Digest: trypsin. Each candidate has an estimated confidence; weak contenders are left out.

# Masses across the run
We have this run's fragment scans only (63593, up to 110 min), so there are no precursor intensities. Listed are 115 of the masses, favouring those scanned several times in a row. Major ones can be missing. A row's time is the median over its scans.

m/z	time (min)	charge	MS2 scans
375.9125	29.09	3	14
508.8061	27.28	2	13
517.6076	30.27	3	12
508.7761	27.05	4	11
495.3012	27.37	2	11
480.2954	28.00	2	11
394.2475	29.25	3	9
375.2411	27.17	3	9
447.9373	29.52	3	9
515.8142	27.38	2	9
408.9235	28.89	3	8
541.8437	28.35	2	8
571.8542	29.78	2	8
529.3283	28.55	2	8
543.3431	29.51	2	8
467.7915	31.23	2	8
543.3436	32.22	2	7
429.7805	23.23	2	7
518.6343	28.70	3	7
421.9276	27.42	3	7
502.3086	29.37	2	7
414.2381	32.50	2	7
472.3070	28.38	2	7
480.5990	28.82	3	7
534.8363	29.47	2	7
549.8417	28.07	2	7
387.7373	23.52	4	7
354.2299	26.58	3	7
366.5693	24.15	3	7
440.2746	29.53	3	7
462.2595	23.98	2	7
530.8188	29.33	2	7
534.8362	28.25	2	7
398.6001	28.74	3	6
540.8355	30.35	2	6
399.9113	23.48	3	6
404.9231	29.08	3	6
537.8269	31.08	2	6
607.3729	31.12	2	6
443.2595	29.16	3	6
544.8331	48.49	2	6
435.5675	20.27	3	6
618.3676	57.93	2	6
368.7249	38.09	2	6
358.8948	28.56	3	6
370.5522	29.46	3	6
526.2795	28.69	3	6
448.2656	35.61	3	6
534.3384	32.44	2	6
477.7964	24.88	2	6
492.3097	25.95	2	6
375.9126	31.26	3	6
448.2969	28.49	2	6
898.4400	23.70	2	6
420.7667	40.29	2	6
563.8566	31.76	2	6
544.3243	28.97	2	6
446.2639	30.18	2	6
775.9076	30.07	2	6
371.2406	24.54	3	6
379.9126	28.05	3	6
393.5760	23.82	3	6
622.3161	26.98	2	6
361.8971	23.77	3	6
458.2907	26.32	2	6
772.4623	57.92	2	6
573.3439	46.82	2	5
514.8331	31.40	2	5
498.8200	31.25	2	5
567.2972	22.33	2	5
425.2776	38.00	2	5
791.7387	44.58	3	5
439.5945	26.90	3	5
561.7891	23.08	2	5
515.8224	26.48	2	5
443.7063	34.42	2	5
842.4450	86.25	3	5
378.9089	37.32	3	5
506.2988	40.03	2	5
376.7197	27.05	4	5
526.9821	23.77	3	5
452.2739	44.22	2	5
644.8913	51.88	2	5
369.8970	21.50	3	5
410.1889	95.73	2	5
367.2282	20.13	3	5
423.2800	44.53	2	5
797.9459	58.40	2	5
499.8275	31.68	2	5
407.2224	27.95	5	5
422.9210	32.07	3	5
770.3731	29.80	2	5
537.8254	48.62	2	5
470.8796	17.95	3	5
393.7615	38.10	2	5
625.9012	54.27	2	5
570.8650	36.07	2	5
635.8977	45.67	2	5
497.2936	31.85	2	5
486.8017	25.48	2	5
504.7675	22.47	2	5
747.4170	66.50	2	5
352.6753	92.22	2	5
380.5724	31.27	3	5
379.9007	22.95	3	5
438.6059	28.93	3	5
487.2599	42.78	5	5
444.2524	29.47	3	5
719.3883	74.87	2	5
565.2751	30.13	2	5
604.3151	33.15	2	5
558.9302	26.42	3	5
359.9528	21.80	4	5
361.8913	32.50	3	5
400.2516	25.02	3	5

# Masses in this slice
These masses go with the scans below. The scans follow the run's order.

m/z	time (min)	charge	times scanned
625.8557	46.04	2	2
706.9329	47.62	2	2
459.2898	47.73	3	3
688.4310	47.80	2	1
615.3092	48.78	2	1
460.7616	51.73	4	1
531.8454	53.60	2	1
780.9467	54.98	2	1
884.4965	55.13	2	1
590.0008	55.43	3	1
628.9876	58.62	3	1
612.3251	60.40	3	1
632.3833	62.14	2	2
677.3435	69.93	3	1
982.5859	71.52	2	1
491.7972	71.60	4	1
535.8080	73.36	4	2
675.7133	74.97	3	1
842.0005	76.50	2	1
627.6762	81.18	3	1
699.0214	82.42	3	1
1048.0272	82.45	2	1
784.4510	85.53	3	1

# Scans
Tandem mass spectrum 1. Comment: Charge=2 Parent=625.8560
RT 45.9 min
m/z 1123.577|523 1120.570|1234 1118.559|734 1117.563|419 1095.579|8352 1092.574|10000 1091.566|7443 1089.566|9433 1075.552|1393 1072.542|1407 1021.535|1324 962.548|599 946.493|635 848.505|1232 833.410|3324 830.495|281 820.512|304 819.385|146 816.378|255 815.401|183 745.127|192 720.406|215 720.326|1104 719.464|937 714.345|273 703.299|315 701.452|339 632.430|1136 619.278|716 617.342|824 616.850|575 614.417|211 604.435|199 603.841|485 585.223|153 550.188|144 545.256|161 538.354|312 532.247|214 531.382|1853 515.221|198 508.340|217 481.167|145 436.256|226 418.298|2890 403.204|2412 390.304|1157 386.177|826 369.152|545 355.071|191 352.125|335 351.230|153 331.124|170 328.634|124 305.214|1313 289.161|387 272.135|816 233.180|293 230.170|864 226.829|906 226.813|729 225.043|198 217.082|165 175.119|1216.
What it could be: {"(tmtpro)-ILTSENNR": "almost certain"}
Annotation:
175.119 y1
289.161 y2
403.204 y3
532.247 y4
619.278 y5
720.326 y6
833.410 y7
418.298 b1
531.382 b2
632.430 b3
719.464 b4
848.505 b5
962.548 b6
272.135 y2-NH3
386.177 y3-NH3
515.221 y4-NH3
703.299 y6-NH3
815.401 y7-H2O
816.378 y7-NH3
614.417 b3-H2O
701.452 b4-H2O
830.495 b5-H2O
390.304 a1
604.435 a3
820.512 a5
616.850 precursor-H2O 2+
617.342 precursor-NH3 2+
331.124 SEN internal
305.214 whole tag

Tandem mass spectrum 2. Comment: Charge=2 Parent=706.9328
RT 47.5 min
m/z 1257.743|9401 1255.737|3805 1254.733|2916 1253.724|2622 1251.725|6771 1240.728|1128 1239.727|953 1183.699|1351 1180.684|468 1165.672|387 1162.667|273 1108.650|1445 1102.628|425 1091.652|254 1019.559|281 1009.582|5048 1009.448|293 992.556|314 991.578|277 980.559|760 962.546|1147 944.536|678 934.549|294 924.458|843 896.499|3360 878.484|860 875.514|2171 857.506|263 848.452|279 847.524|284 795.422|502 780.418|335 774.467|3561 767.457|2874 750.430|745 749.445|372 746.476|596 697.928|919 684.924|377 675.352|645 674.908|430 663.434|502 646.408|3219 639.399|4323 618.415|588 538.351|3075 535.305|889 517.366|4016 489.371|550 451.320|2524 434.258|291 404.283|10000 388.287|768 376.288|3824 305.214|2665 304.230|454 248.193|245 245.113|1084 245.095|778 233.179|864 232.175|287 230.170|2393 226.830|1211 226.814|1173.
What it could be: {"(tmtpro)-VIEQTSK(tmtpro)": "almost certain"}
Annotation:
451.320 y1
538.351 y2
639.399 y3
767.457 y4
896.499 y5
1009.582 y6
404.283 b1
517.366 b2
646.408 b3
774.467 b4
875.514 b5
962.546 b6
749.445 y4-H2O
750.430 y4-NH3
878.484 y5-H2O
991.578 y6-H2O
992.556 y6-NH3
857.506 b5-H2O
944.536 b6-H2O
376.288 a1
489.371 a2
618.415 a3
746.476 a4
847.524 a5
934.549 a6
697.928 precursor-H2O 2+
305.214 whole tag

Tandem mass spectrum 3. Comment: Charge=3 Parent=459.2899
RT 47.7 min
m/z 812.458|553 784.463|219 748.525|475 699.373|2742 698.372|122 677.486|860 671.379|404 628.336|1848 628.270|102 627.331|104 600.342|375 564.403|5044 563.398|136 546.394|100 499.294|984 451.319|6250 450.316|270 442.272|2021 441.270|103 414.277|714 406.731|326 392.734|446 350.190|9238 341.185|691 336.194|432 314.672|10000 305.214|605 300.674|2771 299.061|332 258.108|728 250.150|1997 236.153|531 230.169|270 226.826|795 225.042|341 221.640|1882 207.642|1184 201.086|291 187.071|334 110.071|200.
What it could be: {"(tmtpro)-HGEALLK(tmtpro)": "almost certain"}
Annotation:
451.319 y1
564.403 y2
677.486 y3
748.525 y4
442.272 b1
221.640 b1 2+
499.294 b2
250.150 b2 2+
628.336 b3
314.672 b3 2+
699.373 b4
350.190 b4 2+
812.458 b5
406.731 b5 2+
546.394 y2-H2O
341.185 b4-H2O 2+
414.277 a1
600.342 a3
671.379 a4
784.463 a5
187.071 GE internal
201.086 EA internal
258.108 GEA internal
110.071 H immonium
305.214 whole tag

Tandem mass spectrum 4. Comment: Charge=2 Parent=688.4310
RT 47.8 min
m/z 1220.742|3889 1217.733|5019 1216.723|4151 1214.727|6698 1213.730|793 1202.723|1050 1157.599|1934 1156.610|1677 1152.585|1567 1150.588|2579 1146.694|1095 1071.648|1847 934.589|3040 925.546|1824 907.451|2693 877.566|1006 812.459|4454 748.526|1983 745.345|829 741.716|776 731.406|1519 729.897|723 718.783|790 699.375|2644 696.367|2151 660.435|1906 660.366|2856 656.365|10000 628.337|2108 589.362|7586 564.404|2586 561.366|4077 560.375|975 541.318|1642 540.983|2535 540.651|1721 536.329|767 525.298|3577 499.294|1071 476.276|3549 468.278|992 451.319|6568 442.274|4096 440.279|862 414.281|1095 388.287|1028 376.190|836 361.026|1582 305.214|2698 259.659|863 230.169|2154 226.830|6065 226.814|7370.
Same neutral mass as scan 3, in a different charge state and at about the same time. Shared peaks include that scan's b1, b2, b3, b4, b5, y1, y2 and y4.
What it could be: {"(tmtpro)-HGEALLK(tmtpro)": "almost certain"}
Annotation:
451.319 y1
564.404 y2
748.526 y4
877.566 y5
934.589 y6
442.274 b1
499.294 b2
628.337 b3
699.375 b4
812.459 b5
925.546 b6
414.281 a1
305.214 whole tag

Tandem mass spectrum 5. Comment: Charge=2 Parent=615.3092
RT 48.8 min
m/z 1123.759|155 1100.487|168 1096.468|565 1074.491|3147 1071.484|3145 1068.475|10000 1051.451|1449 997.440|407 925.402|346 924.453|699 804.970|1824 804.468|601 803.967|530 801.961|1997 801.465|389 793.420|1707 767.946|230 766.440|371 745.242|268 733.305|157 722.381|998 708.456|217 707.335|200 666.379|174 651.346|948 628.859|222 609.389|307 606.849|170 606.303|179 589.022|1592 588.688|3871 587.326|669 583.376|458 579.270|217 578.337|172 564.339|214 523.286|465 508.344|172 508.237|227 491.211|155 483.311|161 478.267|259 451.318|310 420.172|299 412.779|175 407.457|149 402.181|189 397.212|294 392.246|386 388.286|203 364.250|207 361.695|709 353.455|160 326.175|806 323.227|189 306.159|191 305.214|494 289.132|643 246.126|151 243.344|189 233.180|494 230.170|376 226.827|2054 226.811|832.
What it could be: {"(tmtpro)-SMQAAMMR": "almost certain"}
Annotation:
306.159 y2
508.237 y4
579.270 y5
707.335 y6
392.246 b1
523.286 b2
651.346 b3
722.381 b4
793.420 b5
924.453 b6
289.132 y2-NH3
420.172 y3-NH3
491.211 y4-NH3
364.250 a1
606.303 precursor-H2O 2+
305.214 whole tag

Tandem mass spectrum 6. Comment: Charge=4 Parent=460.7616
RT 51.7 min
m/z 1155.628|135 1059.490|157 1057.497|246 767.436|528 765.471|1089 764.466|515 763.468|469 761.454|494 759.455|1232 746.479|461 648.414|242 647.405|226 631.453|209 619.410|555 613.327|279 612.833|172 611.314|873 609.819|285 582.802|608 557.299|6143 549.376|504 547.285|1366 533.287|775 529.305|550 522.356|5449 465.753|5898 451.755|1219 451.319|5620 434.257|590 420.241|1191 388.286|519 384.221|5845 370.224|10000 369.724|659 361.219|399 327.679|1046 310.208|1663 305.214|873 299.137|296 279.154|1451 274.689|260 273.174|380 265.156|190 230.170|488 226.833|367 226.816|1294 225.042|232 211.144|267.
What it could be: {"(tmtpro)-DHPIYYAGPAK(tmtpro)": "almost certain"}
Annotation:
451.319 y1
522.356 y2
619.410 y3
310.208 y3 2+
420.241 b1
557.299 b2
279.154 b2 2+
327.679 b3 2+
767.436 b4
384.221 b4 2+
465.753 b5 2+
547.285 b6 2+
582.802 b7 2+
611.314 b8 2+
529.305 a2
211.144 PI internal
305.214 whole tag

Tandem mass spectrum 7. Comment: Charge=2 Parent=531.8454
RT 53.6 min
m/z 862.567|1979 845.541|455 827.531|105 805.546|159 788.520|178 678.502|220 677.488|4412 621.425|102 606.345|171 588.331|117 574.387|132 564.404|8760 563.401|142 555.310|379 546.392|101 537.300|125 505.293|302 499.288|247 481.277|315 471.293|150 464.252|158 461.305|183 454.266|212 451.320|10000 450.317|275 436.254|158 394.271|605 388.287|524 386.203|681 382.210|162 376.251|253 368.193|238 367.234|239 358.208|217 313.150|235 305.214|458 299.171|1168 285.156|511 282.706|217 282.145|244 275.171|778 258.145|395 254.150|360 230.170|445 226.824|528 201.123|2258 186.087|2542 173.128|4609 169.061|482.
What it could be: {"TVGQLLK(tmtpro)": "highly likely", "TVGQLIK(tmtpro)": "less likely"}
Annotation for the leading candidate:
451.320 y1
564.404 y2
677.488 y3
805.546 y4
862.567 y5
201.123 b2
258.145 b3
386.203 b4
499.288 b5
546.392 y2-H2O
788.520 y4-NH3
845.541 y5-NH3
368.193 b4-H2O
481.277 b5-H2O
173.128 a2
358.208 a4
471.293 a5
186.087 GQ internal
285.156 VGQ internal
299.171 GQL internal
305.214 whole tag

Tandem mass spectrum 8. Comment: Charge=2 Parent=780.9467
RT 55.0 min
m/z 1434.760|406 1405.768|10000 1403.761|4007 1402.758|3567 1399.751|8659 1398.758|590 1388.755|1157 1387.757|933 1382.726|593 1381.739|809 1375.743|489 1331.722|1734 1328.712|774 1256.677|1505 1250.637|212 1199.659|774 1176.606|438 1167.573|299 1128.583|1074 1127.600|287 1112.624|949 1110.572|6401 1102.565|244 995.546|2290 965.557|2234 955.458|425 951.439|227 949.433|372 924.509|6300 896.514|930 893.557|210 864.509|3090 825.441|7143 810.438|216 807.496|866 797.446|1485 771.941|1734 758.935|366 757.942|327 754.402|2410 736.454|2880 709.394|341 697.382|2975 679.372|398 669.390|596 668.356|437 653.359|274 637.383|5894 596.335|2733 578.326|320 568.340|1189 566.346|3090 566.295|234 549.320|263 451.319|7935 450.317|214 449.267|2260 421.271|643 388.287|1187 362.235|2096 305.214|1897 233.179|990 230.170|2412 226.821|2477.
What it could be: {"(tmtpro)-GSFTGAVADK(tmtpro)": "almost certain"}
Annotation:
451.319 y1
566.346 y2
637.383 y3
736.454 y4
864.509 y6
965.557 y7
1112.624 y8
1199.659 y9
362.235 b1
449.267 b2
596.335 b3
697.382 b4
754.402 b5
825.441 b6
924.509 b7
995.546 b8
1110.572 b9
549.320 y2-NH3
578.326 b3-H2O
679.372 b4-H2O
421.271 a2
568.340 a3
669.390 a4
797.446 a6
896.514 a7
771.941 precursor-H2O 2+
305.214 whole tag

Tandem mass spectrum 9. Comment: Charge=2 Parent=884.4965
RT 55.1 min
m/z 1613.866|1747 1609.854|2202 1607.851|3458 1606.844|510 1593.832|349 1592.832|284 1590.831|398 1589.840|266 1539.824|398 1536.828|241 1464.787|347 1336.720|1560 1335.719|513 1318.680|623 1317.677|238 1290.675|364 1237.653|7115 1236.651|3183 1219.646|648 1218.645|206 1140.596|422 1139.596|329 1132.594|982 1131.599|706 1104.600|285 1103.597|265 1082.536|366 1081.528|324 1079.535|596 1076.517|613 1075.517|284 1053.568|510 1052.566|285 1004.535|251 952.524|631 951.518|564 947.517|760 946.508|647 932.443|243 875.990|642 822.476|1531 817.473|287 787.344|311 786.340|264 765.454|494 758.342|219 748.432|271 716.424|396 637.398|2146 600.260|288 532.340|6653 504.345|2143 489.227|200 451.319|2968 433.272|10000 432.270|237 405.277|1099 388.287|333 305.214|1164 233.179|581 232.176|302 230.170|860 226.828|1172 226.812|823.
What it could be: {"(tmtpro)-QVPSTEGQWK(tmtpro)": "almost certain"}
Annotation:
451.319 y1
637.398 y2
765.454 y3
822.476 y4
951.518 y5
1052.566 y6
1139.596 y7
1236.651 y8
1335.719 y9
433.272 b1
532.340 b2
716.424 b4
817.473 b5
946.508 b6
1131.599 b8
1317.677 b9
748.432 y3-NH3
1218.645 y8-H2O
405.277 a1
504.345 a2
1103.597 a8
875.990 precursor-NH3 2+
600.260 PSTEGQ internal
305.214 whole tag
947.517 b6 iso1
952.524 y5 iso1
1104.600 a8 iso1
1132.594 b8 iso1
1140.596 y7 iso1

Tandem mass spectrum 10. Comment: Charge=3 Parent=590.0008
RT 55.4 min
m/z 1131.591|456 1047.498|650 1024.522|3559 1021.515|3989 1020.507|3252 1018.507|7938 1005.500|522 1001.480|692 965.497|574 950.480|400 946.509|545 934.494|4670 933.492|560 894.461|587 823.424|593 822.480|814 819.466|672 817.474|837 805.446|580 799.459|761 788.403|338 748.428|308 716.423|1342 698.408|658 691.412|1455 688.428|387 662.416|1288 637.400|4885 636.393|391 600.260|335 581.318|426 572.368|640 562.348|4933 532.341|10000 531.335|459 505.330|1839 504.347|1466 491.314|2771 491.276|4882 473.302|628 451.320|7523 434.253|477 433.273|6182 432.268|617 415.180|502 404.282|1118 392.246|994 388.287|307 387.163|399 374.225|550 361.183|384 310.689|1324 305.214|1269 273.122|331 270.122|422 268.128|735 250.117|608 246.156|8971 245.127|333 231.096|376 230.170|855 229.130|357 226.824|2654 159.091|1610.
The same neutral mass as scan 9, at another charge and at about the same time. Shared peaks include that scan's b2, b4, b5, b6, b8, y1, y2 and y4.
What it could be: {"(tmtpro)-QVPSTEGQWK(tmtpro)": "almost certain"}
Annotation:
451.320 y1
637.400 y2
822.480 y4
433.273 b1
532.341 b2
716.423 b4
817.474 b5
946.509 b6
1131.591 b8
310.689 y2-NH3 2+
748.428 y3-NH3
805.446 y4-NH3
934.494 y5-NH3
698.408 b4-H2O
799.459 b5-H2O
504.347 a2
688.428 a4
415.180 PSTE internal
600.260 PSTEGQ internal
159.091 W immonium
305.214 whole tag

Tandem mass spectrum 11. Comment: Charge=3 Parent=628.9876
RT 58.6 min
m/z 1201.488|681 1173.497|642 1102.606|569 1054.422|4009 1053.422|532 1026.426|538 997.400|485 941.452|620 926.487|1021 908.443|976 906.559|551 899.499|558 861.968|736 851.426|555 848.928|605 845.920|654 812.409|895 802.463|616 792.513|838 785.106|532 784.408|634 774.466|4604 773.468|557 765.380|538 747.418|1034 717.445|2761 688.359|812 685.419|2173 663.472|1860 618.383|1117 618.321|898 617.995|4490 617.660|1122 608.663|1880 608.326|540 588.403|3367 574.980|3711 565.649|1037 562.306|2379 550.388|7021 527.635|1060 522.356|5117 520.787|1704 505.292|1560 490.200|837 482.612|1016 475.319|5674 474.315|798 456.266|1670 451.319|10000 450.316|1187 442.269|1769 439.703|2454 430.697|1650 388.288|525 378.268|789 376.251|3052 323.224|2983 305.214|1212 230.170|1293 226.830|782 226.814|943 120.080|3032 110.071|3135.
What it could be: {"(tmtpro)-EAIEETGYEVGEVR": "highly likely"}
Annotation:
688.359 y6
851.426 y7
908.443 y8
505.292 b2
747.418 b4
305.214 whole tag

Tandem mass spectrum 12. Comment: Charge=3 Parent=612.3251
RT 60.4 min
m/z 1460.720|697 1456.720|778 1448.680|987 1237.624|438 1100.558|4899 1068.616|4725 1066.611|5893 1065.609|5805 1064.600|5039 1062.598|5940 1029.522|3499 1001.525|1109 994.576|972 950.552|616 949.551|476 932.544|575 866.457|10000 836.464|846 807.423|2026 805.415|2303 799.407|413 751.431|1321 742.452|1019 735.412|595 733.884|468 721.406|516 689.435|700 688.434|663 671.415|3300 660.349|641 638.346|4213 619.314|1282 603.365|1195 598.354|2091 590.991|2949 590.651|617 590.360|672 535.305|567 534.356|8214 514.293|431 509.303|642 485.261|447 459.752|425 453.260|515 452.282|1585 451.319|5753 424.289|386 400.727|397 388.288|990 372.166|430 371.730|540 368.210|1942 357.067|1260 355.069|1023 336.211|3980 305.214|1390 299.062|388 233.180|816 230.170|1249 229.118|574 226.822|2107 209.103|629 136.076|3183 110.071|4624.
What it could be: {"(tmtpro)-FGELDYAHM(ox)K(tmtpro)": "almost certain"}
Annotation:
451.319 y1
598.354 y2
735.412 y3
368.210 y3 2+
485.261 y5 2+
452.282 b1
509.303 b2
638.346 b3
751.431 b4
866.457 b5
1029.522 b6
1100.558 b7
1237.624 b8
619.314 b8 2+
534.356 y2-CH4SO
671.415 y3-CH4SO
336.211 y3-CH4SO 2+
742.452 y4-CH4SO
453.260 y5-CH4SO 2+
424.289 a1
1001.525 a6
590.991 precursor-CH4SO 3+
372.166 YAH internal
110.071 H immonium
136.076 Y immonium
305.214 whole tag

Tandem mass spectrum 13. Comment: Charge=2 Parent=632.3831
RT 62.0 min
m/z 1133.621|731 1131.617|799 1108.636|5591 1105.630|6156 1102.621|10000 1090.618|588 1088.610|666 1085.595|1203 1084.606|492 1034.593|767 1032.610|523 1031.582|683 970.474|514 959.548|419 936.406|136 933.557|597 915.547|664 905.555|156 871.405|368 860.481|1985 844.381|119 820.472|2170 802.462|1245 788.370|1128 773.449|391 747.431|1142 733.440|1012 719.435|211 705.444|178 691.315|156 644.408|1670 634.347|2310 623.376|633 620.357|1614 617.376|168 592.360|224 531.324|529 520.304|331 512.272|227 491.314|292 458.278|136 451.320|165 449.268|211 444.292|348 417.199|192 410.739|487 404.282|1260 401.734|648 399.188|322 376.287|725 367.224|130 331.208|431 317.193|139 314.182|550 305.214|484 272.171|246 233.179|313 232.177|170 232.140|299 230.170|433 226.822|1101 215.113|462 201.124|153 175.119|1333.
What it could be: {"(tmtpro)-VSEISIVGR": "almost certain"}
Annotation:
175.119 y1
232.140 y2
331.208 y3
444.292 y4
531.324 y5
644.408 y6
773.449 y7
860.481 y8
404.282 b1
491.314 b2
620.357 b3
733.440 b4
820.472 b5
933.557 b6
215.113 y2-NH3
314.182 y3-NH3
802.462 b5-H2O
915.547 b6-H2O
376.287 a1
592.360 a3
705.444 a4
905.555 a6
623.376 precursor-H2O 2+
417.199 SEIS internal
305.214 whole tag
Looks chimeric with: (tmtpro)-GSANILVM(ox)PNMEAAR, 3+, precursor 632.00. Ions: y3 317.193, b2 449.268, b3 520.304, b4 634.347, y6 691.315, b5 747.431, y7 788.370

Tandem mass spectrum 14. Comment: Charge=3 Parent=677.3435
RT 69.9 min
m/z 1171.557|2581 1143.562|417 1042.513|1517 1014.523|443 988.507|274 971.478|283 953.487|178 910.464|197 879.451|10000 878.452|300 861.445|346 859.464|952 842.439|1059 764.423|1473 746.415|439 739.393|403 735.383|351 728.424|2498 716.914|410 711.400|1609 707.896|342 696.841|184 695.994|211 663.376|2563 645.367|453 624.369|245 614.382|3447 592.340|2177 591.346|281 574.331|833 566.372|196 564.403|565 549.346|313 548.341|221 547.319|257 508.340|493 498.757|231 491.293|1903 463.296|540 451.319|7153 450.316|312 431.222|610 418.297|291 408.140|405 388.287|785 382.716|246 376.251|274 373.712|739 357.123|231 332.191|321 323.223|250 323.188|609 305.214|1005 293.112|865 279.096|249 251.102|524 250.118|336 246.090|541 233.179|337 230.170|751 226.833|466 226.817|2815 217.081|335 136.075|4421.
What it could be: {"(tmtpro)-WTATDYEMNYK(tmtpro)": "almost certain"}
Annotation:
451.319 y1
614.382 y2
728.424 y3
859.464 y4
988.507 y5
491.293 b1
592.340 b2
663.376 b3
764.423 b4
879.451 b5
1042.513 b6
1171.557 b7
711.400 y3-NH3
842.439 y4-NH3
971.478 y5-NH3
574.331 b2-H2O
645.367 b3-H2O
746.415 b4-H2O
861.445 b5-H2O
463.296 a1
1014.523 a6
1143.562 a7
217.081 TD internal
246.090 MN internal
251.102 DY-CO internal
279.096 DY internal
293.112 YE internal
408.140 DYE internal
136.075 Y immonium
305.214 whole tag

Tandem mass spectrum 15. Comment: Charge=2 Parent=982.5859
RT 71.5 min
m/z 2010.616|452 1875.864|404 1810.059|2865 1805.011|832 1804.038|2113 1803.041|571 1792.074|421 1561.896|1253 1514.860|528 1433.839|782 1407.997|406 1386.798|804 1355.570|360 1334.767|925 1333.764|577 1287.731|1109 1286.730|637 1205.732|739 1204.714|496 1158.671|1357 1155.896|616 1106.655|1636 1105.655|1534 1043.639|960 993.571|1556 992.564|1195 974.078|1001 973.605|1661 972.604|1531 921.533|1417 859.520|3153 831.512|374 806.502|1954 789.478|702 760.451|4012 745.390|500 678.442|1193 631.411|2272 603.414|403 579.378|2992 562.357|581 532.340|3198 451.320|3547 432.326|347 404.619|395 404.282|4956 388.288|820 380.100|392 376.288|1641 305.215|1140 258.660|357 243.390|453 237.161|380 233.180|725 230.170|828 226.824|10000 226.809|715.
What it could be: {"(tmtpro)-VQVEVLADQVQK(tmtpro)": "almost certain"}
Annotation:
451.320 y1
579.378 y2
678.442 y3
806.502 y4
921.533 y5
992.564 y6
1105.655 y7
1204.714 y8
1333.764 y9
404.282 b1
532.340 b2
631.411 b3
760.451 b4
859.520 b5
972.604 b6
1043.639 b7
1158.671 b8
1286.730 b9
562.357 y2-NH3
789.478 y4-NH3
376.288 a1
603.414 a3
974.078 precursor-NH3 2+
305.215 whole tag
973.605 b6 iso1
1106.655 y7 iso1
1334.767 y9 iso1

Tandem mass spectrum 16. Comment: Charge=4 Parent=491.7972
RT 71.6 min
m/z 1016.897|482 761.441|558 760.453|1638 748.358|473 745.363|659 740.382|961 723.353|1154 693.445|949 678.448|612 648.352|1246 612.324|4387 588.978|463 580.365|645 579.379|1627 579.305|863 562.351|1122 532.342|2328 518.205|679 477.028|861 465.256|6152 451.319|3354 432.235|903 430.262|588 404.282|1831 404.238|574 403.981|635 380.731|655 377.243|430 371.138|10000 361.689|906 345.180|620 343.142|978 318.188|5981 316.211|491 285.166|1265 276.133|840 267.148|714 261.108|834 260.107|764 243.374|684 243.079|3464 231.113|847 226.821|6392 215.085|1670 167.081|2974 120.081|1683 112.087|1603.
Same neutral mass as scan 15, at another charge and at about the same time. The peaks in common include that scan's b1, b2, b4, y1, y2 and y3.
What it could be: {"(tmtpro)-VQVEVLADQVQK(tmtpro)": "almost certain"}
Annotation:
451.319 y1
579.379 y2
678.448 y3
404.282 b1
532.342 b2
760.453 b4
562.351 y2-NH3

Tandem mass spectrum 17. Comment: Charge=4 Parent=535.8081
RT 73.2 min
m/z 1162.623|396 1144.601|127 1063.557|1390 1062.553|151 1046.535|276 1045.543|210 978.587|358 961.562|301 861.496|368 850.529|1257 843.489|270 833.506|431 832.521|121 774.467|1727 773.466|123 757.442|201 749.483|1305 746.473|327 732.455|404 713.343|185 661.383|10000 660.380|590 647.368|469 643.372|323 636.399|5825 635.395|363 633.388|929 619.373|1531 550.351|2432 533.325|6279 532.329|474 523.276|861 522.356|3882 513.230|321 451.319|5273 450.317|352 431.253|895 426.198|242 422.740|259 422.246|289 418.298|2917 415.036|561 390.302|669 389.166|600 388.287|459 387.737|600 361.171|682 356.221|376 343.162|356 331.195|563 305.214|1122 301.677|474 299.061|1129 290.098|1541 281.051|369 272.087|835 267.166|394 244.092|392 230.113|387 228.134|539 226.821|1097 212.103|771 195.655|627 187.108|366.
What it could be: {"(tmtpro)-IDQLSSDVQTLNAK(tmtpro)": "almost certain"}
Annotation:
451.319 y1
522.356 y2
636.399 y3
749.483 y4
850.529 y5
978.587 y6
418.298 b1
533.325 b2
661.383 b3
774.467 b4
861.496 b5
1063.557 b7
1162.623 b8
619.373 y3-NH3
732.455 y4-NH3
832.521 y5-H2O
833.506 y5-NH3
961.562 y6-NH3
643.372 b3-H2O
757.442 b4-NH3
843.489 b5-H2O
1045.543 b7-H2O
1046.535 b7-NH3
390.302 a1
633.388 a3
746.473 a4
212.103 QT-H2O internal
228.134 VQ internal
230.113 QT internal
244.092 DQ internal
272.087 SSD-H2O internal
290.098 SSD internal
343.162 DVQ internal
389.166 SSDV internal
305.214 whole tag

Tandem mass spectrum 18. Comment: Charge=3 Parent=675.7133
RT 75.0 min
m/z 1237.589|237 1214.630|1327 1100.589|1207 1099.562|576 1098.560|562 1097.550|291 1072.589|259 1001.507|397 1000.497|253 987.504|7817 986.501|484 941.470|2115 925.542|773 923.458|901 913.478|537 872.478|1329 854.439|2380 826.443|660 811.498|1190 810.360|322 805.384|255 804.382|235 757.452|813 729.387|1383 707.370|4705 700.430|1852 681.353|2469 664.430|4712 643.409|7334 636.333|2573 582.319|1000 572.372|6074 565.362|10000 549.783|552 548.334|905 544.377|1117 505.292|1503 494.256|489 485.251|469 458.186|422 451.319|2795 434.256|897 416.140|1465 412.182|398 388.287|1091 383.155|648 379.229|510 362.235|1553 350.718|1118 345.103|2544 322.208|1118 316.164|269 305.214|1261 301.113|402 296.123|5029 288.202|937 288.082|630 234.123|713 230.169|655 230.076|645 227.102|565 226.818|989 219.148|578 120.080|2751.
What it could be: {"(tmtpro)-GPLAGGDDLNFVNK(tmtpro)": "almost certain"}
Annotation:
451.319 y1
565.362 y2
664.430 y3
811.498 y4
925.542 y5
362.235 b1
572.372 b3
643.409 b4
700.430 b5
757.452 b6
872.478 b7
987.504 b8
1100.589 b9
1214.630 b10
548.334 y2-NH3
544.377 a3
1072.589 a9
230.076 GGD internal
288.082 GDD internal
301.113 AGGD internal
345.103 GGDD internal
458.186 DDLN internal
120.080 F immonium
305.214 whole tag
Looks chimeric with: (tmtpro)-GGYFPVPPVDSAQDIR, 3+, precursor 674.69. Ions: y2 288.202, b3 582.319, b4 729.387, y7 804.382, b5 826.443, y9 1000.497, y10 1097.550

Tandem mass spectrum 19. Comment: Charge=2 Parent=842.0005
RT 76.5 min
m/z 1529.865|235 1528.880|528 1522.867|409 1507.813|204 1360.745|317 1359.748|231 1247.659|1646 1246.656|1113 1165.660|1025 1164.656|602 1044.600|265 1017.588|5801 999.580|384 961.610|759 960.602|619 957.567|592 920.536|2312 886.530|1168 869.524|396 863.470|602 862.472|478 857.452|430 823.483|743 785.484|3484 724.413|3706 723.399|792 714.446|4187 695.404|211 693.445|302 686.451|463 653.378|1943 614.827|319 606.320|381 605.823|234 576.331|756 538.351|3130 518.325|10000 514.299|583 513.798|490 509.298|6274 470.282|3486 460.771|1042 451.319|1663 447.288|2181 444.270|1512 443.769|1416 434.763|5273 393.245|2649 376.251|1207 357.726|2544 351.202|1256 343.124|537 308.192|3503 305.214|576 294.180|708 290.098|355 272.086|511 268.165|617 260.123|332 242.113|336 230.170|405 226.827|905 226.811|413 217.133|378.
What it could be: {"(tmtpro)-EAAFPAVLEK(tmtpro)": "highly likely"}
Annotation:
451.319 y1
693.445 y3
960.602 y6
576.331 b3
723.399 b4
695.404 a4
305.214 whole tag
Looks chimeric with: (tmtpro)-AAAPVATASSDIFPPVADSK(tmtpro), 3+, precursor 841.80. Ions: b2 447.288, b3 518.325, y2 538.351, y3 653.378, b5 714.446, y4 724.413, b6 785.484, y5 823.483, b7 886.530, y6 920.536, b8 957.567, y7 1017.588, b9 1044.600, y8 1164.656, b11 1246.656, b12 1359.748

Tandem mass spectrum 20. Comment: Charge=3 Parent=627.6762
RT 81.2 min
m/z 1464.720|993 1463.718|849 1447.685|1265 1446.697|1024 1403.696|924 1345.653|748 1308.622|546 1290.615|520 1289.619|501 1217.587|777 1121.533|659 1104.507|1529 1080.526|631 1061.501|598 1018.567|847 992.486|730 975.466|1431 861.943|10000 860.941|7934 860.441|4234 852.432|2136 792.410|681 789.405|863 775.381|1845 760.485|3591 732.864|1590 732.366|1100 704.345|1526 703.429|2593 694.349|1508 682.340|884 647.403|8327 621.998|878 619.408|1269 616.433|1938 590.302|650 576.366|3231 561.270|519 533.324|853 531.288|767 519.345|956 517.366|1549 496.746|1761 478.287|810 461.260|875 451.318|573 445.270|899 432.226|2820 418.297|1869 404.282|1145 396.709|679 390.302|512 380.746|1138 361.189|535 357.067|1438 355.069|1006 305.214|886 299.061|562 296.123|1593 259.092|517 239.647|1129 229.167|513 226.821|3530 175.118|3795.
What it could be: {"(tmtpro)-LTGALEEAANEFRR": "almost certain"}
Annotation:
175.118 y1
478.287 y3
239.647 y3 2+
361.189 y5 2+
792.410 y6
396.709 y6 2+
432.226 y7 2+
992.486 y8
496.746 y8 2+
1121.533 y9
561.270 y9 2+
1463.718 y13
732.366 y13 2+
418.297 b1
519.345 b2
576.366 b3
647.403 b4
760.485 b5
1018.567 b7
461.260 y3-NH3
590.302 y4-NH3
704.345 y5-NH3
775.381 y6-NH3
975.466 y8-NH3
1104.507 y9-NH3
1217.587 y10-NH3
1345.653 y12-NH3
1446.697 y13-NH3
390.302 a1
619.408 a4
621.998 precursor-NH3 3+
259.092 EE internal
305.214 whole tag
732.864 y13 2+ iso1
1464.720 y13 iso1

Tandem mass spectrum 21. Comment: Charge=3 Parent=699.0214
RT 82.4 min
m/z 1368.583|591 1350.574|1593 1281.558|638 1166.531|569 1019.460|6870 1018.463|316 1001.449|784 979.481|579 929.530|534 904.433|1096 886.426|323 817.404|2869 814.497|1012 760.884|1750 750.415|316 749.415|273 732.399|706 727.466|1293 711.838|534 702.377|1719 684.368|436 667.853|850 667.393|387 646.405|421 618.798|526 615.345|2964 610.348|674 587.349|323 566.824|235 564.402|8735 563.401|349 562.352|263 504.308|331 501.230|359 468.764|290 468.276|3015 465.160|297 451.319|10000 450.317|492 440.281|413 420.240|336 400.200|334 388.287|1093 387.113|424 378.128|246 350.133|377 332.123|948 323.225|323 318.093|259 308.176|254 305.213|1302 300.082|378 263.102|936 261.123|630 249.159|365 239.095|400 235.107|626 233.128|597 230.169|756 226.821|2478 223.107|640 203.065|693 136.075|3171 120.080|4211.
What it could be: {"(tmtpro)-YFSDSDFDSYLK(tmtpro)": "almost certain"}
Annotation:
451.319 y1
564.402 y2
727.466 y3
814.497 y4
929.530 y5
468.276 b1
615.345 b2
702.377 b3
817.404 b4
904.433 b5
1019.460 b6
1166.531 b7
1281.558 b8
1368.583 b9
684.368 b3-H2O
886.426 b5-H2O
1001.449 b6-H2O
1350.574 b9-H2O
440.281 a1
587.349 a2
203.065 SD internal
235.107 FS internal
263.102 DF internal
300.082 DSD-H2O internal
318.093 DSD internal
332.123 FSD-H2O internal
350.133 FSD internal
378.128 DFD internal
465.160 DSDF internal
120.080 F immonium
136.075 Y immonium
305.213 whole tag

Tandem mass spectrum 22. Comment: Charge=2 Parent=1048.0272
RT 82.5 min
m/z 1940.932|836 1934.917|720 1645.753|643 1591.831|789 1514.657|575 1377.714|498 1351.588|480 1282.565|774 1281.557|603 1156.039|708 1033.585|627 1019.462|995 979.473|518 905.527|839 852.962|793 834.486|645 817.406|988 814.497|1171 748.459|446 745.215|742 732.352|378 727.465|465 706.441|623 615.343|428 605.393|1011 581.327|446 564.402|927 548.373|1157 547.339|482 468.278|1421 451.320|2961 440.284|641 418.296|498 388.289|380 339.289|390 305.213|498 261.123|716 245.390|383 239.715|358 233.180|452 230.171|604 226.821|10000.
Same neutral mass as scan 21, in a different charge state and at about the same time. The peaks in common include that scan's b2, b4, b6, b8, y1, y2, y3 and y4.
What it could be: {"(tmtpro)-YFSDSDFDSYLK(tmtpro)": "almost certain"}
Annotation:
451.320 y1
564.402 y2
727.465 y3
814.497 y4
468.278 b1
615.343 b2
817.406 b4
1019.462 b6
1281.557 b8
732.352 y10-NH3 2+
440.284 a1
305.213 whole tag
1282.565 b8 iso1
Looks chimeric with: (tmtpro)-IELSSAQQTDVNLPYITADATGPK(tmtpro), 3+, precursor 1047.57. Ions: b2 547.339, y2 548.373, y3 605.393, y4 706.441, b5 834.486, b6 905.527, b7 1033.585, b10 1377.714

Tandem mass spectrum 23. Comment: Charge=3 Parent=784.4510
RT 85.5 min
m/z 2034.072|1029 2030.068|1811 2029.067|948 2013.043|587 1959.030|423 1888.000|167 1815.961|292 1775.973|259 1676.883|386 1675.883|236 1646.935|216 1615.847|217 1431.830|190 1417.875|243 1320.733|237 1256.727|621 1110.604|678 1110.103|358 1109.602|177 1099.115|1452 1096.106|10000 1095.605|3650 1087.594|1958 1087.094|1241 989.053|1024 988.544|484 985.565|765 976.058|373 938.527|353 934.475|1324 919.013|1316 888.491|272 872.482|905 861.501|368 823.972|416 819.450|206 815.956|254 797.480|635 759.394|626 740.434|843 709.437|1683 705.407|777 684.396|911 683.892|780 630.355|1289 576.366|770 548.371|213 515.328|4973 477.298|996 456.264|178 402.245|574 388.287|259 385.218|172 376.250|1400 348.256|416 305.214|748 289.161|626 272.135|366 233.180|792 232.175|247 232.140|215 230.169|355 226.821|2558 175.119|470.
What it could be: {"(tmtpro)-ATVENDK(tmtpro)LLEDLLGGR": "almost certain"}
Annotation:
175.119 y1
232.140 y2
289.161 y3
402.245 y4
515.328 y5
630.355 y6
759.394 y7
872.482 y8
985.565 y9
1417.875 y10
709.437 y10 2+
1646.935 y12
823.972 y12 2+
1775.973 y13
888.491 y13 2+
988.544 y15 2+
376.250 b1
477.298 b2
576.366 b3
705.407 b4
819.450 b5
934.475 b6
683.892 b7 2+
740.434 b8 2+
861.501 b10 2+
919.013 b11 2+
272.135 y3-NH3
385.218 y4-NH3
348.256 a1
548.371 a3
305.214 whole tag
684.396 b7 2+ iso1
989.053 y15 2+ iso1

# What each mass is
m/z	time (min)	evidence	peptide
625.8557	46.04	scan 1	(tmtpro)-ILTSENNR
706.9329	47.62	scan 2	(tmtpro)-VIEQTSK(tmtpro)
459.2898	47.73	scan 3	(tmtpro)-HGEALLK(tmtpro)
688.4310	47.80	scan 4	(tmtpro)-HGEALLK(tmtpro)
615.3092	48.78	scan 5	(tmtpro)-SMQAAMMR
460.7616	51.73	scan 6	(tmtpro)-DHPIYYAGPAK(tmtpro)
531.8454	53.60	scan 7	TVGQLLK(tmtpro)
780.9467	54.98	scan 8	(tmtpro)-GSFTGAVADK(tmtpro)
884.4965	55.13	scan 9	(tmtpro)-QVPSTEGQWK(tmtpro)
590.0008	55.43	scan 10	(tmtpro)-QVPSTEGQWK(tmtpro)
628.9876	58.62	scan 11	(tmtpro)-EAIEETGYEVGEVR
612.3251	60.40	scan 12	(tmtpro)-FGELDYAHM(ox)K(tmtpro)
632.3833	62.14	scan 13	(tmtpro)-VSEISIVGR
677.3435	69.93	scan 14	(tmtpro)-WTATDYEMNYK(tmtpro)
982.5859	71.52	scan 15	(tmtpro)-VQVEVLADQVQK(tmtpro)
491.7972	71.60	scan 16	(tmtpro)-VQVEVLADQVQK(tmtpro)
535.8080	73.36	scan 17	(tmtpro)-IDQLSSDVQTLNAK(tmtpro)
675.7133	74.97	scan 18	(tmtpro)-GPLAGGDDLNFVNK(tmtpro)
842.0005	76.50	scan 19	(tmtpro)-EAAFPAVLEK(tmtpro)
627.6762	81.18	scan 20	(tmtpro)-LTGALEEAANEFRR
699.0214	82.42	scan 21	(tmtpro)-YFSDSDFDSYLK(tmtpro)
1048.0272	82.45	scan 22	(tmtpro)-YFSDSDFDSYLK(tmtpro)
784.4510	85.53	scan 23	(tmtpro)-ATVENDK(tmtpro)LLEDLLGGR